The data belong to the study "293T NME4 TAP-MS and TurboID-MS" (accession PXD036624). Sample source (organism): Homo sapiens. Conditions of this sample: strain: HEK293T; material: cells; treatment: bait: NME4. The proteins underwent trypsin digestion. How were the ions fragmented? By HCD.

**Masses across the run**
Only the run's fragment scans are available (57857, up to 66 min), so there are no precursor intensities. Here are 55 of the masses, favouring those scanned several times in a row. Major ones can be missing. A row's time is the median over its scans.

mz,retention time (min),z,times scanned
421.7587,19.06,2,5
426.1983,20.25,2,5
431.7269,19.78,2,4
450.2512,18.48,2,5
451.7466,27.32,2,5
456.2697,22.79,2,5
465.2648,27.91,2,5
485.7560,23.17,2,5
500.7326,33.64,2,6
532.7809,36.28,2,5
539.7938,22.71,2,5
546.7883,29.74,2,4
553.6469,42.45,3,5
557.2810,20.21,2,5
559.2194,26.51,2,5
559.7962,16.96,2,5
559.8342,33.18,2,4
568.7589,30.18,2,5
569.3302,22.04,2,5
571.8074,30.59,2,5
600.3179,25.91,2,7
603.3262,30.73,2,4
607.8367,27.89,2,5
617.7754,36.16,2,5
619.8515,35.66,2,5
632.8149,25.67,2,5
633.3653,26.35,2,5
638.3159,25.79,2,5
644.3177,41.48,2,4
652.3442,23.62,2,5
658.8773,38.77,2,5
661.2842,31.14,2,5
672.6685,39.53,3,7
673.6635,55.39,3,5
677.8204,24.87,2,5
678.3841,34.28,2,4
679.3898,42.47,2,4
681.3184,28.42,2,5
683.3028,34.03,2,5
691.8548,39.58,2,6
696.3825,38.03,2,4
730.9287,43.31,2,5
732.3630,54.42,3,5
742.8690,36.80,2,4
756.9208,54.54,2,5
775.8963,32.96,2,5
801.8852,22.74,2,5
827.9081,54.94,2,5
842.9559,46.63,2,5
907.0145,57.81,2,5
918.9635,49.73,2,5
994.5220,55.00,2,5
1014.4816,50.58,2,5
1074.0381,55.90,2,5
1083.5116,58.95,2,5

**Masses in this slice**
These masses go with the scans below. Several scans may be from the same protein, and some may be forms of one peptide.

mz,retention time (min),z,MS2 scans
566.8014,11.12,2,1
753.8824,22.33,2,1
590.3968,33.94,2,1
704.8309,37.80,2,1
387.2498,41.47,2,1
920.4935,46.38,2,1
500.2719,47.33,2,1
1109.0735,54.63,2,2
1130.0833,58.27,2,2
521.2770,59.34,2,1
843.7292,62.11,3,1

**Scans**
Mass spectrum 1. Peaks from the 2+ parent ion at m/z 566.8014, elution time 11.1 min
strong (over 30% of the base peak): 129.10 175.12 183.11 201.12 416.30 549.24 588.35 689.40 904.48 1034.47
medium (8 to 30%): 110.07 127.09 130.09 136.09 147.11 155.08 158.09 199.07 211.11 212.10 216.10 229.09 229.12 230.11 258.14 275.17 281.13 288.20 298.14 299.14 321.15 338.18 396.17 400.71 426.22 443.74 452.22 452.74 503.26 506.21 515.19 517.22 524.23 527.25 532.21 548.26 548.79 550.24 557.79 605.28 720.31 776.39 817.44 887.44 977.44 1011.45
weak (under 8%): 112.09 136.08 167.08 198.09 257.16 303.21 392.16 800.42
Ions assigned: 147.11 (y1), 303.21 (y2), 416.30 (y3), 588.35 (y5), 689.40 (y6), 817.44 (y7), 904.48 (y8), 452.74 (y8^2+), 229.12 (b2), 129.10 (y1-H2O), 130.09 (y1-NH3), 800.42 (y7-NH3), 400.71 (y7-NH3^2+), 443.74 (y8-H2O^2+), 211.11 (b2-H2O), 298.14 (b3-H2O), 527.25 (b5-H2O), 201.12 (a2), 557.79 (parent-H2O^2+), 198.09 (internal SQ-H2O), 212.10 (internal QT-H2O), 216.10 (internal SQ), 230.11 (internal QT), 112.09 (imm. R-NH3)
Proposed peptide: EVSQTGDLRK [secure]

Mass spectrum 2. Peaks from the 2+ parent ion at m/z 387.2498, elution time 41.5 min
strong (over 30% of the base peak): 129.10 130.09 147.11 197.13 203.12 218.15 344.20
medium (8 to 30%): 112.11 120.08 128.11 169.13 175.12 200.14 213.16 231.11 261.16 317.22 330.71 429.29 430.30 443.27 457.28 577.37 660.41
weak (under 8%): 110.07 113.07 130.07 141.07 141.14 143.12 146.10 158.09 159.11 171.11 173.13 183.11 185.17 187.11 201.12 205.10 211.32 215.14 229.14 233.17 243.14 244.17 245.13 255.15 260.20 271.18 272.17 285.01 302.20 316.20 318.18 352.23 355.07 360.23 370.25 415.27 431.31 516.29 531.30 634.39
Ions assigned: 147.11 (y1), 218.15 (y2), 317.22 (y3), 430.30 (y4), 577.37 (y5), 634.39 (y6), 197.13 (b2), 344.20 (b3), 457.28 (b4), 129.10 (y1-H2O), 130.09 (y1-NH3), 200.14 (y2-H2O), 201.12 (y2-NH3), 112.11 (a1), 169.13 (a2), 316.20 (a3), 429.29 (a4), 143.12 (internal VA-CO), 171.11 (internal VA), 185.17 (internal LV-CO), 205.10 (internal GF), 213.16 (internal LV), 233.17 (internal FL-CO), 261.16 (internal FL), 318.18 (internal GFL), 360.23 (internal FLV), 120.08 (imm. F)
Proposed peptide: (+26.02)-LGFLVAK [probable]

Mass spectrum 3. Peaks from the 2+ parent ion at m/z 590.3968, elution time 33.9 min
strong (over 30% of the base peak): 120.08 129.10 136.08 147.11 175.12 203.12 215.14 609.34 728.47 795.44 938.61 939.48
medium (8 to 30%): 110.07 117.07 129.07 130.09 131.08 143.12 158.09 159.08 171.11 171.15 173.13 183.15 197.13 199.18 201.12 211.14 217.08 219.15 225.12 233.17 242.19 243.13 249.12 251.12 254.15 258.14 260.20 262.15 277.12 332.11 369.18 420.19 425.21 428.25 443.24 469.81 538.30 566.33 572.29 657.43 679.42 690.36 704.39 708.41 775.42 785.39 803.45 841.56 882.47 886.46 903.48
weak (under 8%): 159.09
Ions assigned: 147.11 (y1), 260.20 (y2), 657.43 (y6), 728.47 (y7), 841.56 (y8), 938.61 (y9), 469.81 (y9^2+), 242.19 (b2), 129.10 (y1-H2O), 130.09 (y1-NH3)
Proposed peptide: KLPLAGQVLLK [probable]
Probable second peptide in the scan: ELGSSVALYSR [z=2] - 175.12 (y1), 243.13 (b2), 262.15 (y2), 425.21 (y3), 538.30 (y4), 609.34 (y5), 708.41 (y6), 795.44 (y7), 882.47 (y8)

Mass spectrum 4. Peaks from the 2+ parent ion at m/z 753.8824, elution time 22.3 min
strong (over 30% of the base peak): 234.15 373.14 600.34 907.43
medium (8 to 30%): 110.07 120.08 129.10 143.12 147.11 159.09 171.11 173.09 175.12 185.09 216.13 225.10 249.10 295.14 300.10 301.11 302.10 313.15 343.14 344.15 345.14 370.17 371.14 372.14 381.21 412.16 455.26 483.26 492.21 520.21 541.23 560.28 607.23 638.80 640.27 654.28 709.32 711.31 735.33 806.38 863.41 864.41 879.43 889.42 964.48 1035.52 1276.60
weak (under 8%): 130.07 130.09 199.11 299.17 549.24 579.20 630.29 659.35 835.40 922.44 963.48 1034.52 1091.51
Ions assigned: 600.34 (y6), 199.11 (b2), 654.28 (b7), 711.31 (b8), 907.43 (b10), 1091.51 (b12), 1276.60 (b14), 638.80 (b14^2+), 549.24 (b6-H2O), 889.42 (b10-H2O), 630.29 (b14-NH3^2+), 171.11 (a2), 879.43 (a10), 295.14 (internal PSQ-H2O), 299.17 (internal QGL), 313.15 (internal PSQ), 370.17 (internal PSQG), 381.21 (internal PVPS), 483.26 (internal PSQGL), 110.07 (imm. H)
Proposed peptide: TPSGSHSGPVPSQGLV [probable]

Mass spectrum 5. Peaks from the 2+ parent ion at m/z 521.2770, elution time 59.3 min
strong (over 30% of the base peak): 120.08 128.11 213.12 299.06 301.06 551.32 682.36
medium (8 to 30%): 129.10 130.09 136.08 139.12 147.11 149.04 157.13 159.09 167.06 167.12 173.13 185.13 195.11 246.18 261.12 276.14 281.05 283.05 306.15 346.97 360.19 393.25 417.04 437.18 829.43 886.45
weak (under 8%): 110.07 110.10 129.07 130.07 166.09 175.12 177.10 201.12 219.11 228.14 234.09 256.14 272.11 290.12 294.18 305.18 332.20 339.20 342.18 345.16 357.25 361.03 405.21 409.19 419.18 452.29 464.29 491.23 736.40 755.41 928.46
Ions assigned: 147.11 (y1), 246.18 (y2), 393.25 (y3), 464.29 (y4), 551.32 (y5), 682.36 (y6), 829.43 (y7), 886.45 (y8), 213.12 (b2), 360.19 (b3), 491.23 (b4), 129.10 (y1-H2O), 130.09 (y1-NH3), 195.11 (b2-H2O), 342.18 (b3-H2O), 128.11 (a1), 185.13 (a2), 332.20 (a3), 219.11 (internal AF), 272.11 (internal MSA-H2O), 290.12 (internal MSA), 306.15 (internal SAF), 405.21 (internal SAFV), 437.18 (internal FMSA), 120.08 (imm. F)
Proposed peptide: (+42.01)-LGFMSAFVK [probable]

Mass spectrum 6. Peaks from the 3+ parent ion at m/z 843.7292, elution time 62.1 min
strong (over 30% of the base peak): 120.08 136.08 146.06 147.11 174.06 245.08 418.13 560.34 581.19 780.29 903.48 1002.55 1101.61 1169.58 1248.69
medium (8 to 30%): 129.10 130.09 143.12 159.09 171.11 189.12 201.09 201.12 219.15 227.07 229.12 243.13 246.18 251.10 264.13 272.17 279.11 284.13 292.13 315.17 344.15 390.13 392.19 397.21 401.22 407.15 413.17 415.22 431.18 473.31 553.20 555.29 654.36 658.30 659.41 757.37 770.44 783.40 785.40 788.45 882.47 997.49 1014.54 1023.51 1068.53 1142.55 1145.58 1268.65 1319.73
Ions assigned: 147.11 (y1), 246.18 (y2), 473.31 (y4), 560.34 (y5), 659.41 (y6), 788.45 (y7), 903.48 (y8), 1002.55 (y9), 1101.61 (y10), 1248.69 (y11), 1319.73 (y12), 174.06 (b1), 418.13 (b3), 581.19 (b4), 780.29 (b6), 129.10 (y1-H2O), 130.09 (y1-NH3), 770.44 (y7-H2O), 146.06 (a1), 390.13 (a3), 553.20 (a4), 201.09 (internal AE), 201.12 (internal EV-CO), 227.07 (internal ED-H2O), 229.12 (internal EV), 245.08 (internal ED), 264.13 (internal YQ-CO), 292.13 (internal YQ), 315.17 (internal SNI), 344.15 (internal VDE), 407.15 (internal DYQ), 120.08 (imm. F), 136.08 (imm. Y)
Proposed peptide: (+42.01)-MEDYQAAEETAFVVDEVSNIVK [secure]

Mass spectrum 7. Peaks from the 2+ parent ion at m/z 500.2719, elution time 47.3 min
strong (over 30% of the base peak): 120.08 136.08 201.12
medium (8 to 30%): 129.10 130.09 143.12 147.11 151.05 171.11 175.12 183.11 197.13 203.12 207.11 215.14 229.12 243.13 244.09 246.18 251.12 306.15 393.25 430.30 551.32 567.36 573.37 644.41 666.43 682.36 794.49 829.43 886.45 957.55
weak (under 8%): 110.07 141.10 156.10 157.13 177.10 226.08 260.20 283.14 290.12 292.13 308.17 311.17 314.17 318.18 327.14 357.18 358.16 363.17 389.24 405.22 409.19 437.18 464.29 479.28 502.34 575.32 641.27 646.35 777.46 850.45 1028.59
Compared with scan 5, this peptide measures about 42.01 Da lighter. Recurring here: that scan's y1, y2, y3, y4, y5, y6, y7 and y8. Moved by the same mass: that scan's b2 to 171.11, b3 to 318.18.
Ions assigned: 147.11 (y1), 246.18 (y2), 393.25 (y3), 464.29 (y4), 551.32 (y5), 682.36 (y6), 829.43 (y7), 886.45 (y8), 171.11 (b2), 318.18 (b3), 129.10 (y1-H2O), 130.09 (y1-NH3), 143.12 (a2), 290.12 (internal MSA), 306.15 (internal SAF), 437.18 (internal FMSA), 120.08 (imm. F)
Proposed peptide: LGFMSAFVK [secure]
Probable second peptide in the scan: DLELAYQVHGLLK [z=3] - 229.12 (b2), 260.20 (y2), 358.16 (b3), 430.30 (y4), 567.36 (y5), 666.43 (y6), 794.49 (y7), 957.55 (y8), 1028.59 (y9)

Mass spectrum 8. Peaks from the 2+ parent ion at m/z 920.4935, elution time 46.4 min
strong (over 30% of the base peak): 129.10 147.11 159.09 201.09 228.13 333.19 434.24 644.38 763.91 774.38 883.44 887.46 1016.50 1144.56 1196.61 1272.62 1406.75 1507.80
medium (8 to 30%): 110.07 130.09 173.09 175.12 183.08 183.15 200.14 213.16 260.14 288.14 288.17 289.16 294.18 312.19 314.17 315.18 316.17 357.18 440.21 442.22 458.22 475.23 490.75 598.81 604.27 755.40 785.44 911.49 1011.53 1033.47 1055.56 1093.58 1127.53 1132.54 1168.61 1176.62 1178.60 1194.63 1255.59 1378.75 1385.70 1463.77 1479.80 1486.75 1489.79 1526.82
Ions assigned: 147.11 (y1), 333.19 (y2), 434.24 (y3), 644.38 (y5), 1055.56 (y9), 1526.82 (y13), 763.91 (y13^2+), 201.09 (b2), 314.17 (b3), 785.44 (b7), 1011.53 (b9), 1196.61 (b11), 598.81 (b11^2+), 1406.75 (b13), 1507.80 (b14), 129.10 (y1-H2O), 130.09 (y1-NH3), 315.18 (y2-H2O), 316.17 (y2-NH3), 1194.63 (y10-NH3), 755.40 (y13-NH3^2+), 183.08 (b2-H2O), 1178.60 (b11-H2O), 1489.79 (b14-H2O), 173.09 (a2), 1168.61 (a11), 1378.75 (a13), 1479.80 (a14), 911.49 (parent-H2O^2+), 260.14 (internal TW-CO), 288.14 (internal TW), 294.18 (internal PLT-H2O), 312.19 (internal PLT), 159.09 (imm. W)
Proposed peptide: EALPAFRPEANPLTWK [secure]

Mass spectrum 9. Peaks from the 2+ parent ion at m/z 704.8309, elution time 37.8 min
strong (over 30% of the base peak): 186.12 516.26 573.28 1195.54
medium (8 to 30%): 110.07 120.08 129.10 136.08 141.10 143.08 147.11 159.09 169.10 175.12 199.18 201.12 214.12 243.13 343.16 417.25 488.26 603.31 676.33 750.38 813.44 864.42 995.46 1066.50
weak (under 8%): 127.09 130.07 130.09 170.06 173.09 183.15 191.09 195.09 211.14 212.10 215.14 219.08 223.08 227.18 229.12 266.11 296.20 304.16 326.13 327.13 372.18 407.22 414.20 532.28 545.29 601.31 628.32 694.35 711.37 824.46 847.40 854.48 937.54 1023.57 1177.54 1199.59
Ions assigned: 175.12 (y1), 304.16 (y2), 417.25 (y3), 532.28 (y4), 603.31 (y5), 750.38 (y6), 864.42 (y7), 995.46 (y8), 1066.50 (y9), 1195.54 (y10), 214.12 (b2), 343.16 (b3), 414.20 (b4), 847.40 (y7-NH3), 1177.54 (y10-H2O), 326.13 (b3-NH3), 186.12 (a2), 120.08 (imm. F)
Proposed peptide: NVEAMNFADIER [secure]

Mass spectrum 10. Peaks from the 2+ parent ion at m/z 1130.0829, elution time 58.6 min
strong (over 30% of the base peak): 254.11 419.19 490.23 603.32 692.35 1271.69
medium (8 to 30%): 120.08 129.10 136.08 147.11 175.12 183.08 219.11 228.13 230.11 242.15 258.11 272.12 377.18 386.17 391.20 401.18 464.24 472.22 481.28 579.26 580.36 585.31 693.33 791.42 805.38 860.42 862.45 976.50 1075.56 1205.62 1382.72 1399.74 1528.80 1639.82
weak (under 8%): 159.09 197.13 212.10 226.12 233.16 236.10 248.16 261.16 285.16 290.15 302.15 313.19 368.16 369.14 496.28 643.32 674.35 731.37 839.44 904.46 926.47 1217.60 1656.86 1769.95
Ions assigned: 147.11 (y1), 248.16 (y2), 464.24 (y4), 579.26 (y5), 692.35 (y6), 791.42 (y7), 862.45 (y8), 976.50 (y9), 1075.56 (y10), 1271.69 (y12), 1399.74 (y13), 1528.80 (y14), 1656.86 (y15), 1769.95 (y16), 272.12 (b3), 419.19 (b4), 490.23 (b5), 603.32 (b6), 731.37 (b7), 860.42 (b8), 129.10 (y1-H2O), 1382.72 (y13-NH3), 1639.82 (y15-NH3), 183.08 (b2-H2O), 254.11 (b3-H2O), 401.18 (b4-H2O), 472.22 (b5-H2O), 585.31 (b6-H2O), 391.20 (a4), 197.13 (internal PV), 219.11 (internal AF), 226.12 (internal QP), 230.11 (internal QE-CO), 242.15 (internal LQ), 258.11 (internal QE), 285.16 (internal VNA), 290.15 (internal AFA), 313.19 (internal ALQ), 368.16 (internal QEQ-H2O), 377.18 (internal SAFA), 386.17 (internal QEQ), 481.28 (internal PVVNA), 120.08 (imm. F)
Proposed peptide: (+42.01)-ASAFALQEQPVVNAVIDDTTK [probable]

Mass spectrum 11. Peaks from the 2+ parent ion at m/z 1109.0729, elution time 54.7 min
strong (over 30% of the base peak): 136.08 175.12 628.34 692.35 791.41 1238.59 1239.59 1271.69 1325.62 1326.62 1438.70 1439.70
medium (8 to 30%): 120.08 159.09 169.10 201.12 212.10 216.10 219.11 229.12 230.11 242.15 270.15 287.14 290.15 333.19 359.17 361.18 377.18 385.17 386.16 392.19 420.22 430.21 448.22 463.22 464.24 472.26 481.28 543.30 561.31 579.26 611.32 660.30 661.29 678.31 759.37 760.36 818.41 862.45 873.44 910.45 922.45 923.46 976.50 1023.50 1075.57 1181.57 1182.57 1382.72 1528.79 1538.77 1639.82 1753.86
Compared with scan 10, the neutral mass is about 42.02 Da lighter. Recurring here: scan 10's y5, y6, y7, y8, y9, y10, y12 and y14. Moved by the same mass: that scan's b4 to 377.18, b5 to 448.22, b6 to 561.31, b8 to 818.41.
Ions assigned: 464.24 (y4), 579.26 (y5), 692.35 (y6), 791.41 (y7), 862.45 (y8), 976.50 (y9), 1075.57 (y10), 1271.69 (y12), 1528.79 (y14), 230.11 (b3), 377.18 (b4), 448.22 (b5), 561.31 (b6), 818.41 (b8), 1382.72 (y13-NH3), 1639.82 (y15-NH3), 212.10 (b3-H2O), 359.17 (b4-H2O), 430.21 (b5-H2O), 543.30 (b6-H2O), 420.22 (a5), 120.08 (imm. F)
Proposed peptide: ASAFALQEQPVVNAVIDDTTK [secure]
Probable second peptide in the scan: DLYANTVLSGGTTMYPGIADR [z=2] - 175.12 (y1), 229.12 (b2), 290.15 (y2), 361.18 (y3), 463.22 (b4), 628.34 (y6), 678.31 (b6), 922.45 (y8), 1181.57 (y11), 1238.59 (y12), 1325.62 (y13), 1438.70 (y14)

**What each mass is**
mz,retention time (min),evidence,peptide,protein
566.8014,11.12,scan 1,EVSQTGDLRK,AASS
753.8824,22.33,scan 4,TPSGSHSGPVPSQGLV,DDX49
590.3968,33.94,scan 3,KLPLAGQVLLK,IGF2BP2
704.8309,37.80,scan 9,NVEAMNFADIER,DLST
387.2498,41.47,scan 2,(+26.02)-LGFLVAK,AASS (or a close relative)
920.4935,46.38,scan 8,EALPAFRPEANPLTWK,AASS
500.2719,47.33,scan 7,LGFMSAFVK,DLST
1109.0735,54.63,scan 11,ASAFALQEQPVVNAVIDDTTK,DLST
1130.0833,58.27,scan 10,(+42.01)-ASAFALQEQPVVNAVIDDTTK,DLST
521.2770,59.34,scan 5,(+42.01)-LGFMSAFVK,DLST
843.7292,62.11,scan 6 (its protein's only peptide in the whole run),(+42.01)-MEDYQAAEETAFVVDEVSNIVK,DYNLT1 (rests on one peptide)

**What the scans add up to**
- Scans 1, 2 and 8: 3 peptides of Alpha-aminoadipic semialdehyde synthase, mitochondrial (AASS, Q9UDR5). These scans cover residues 250-259, 540-546 and 746-761 of its 926 residues. 1 of the peptides could also come from a close relative.
- Scans 5, 7, 9, 10 and 11: 3 peptides of Dihydrolipoyllysine-residue succinyltransferase component of 2-oxoglutarate dehydrogenase complex, mitochondrial (DLST, P36957). These scans cover residues 278-307 and 334-345 of its 453 residues.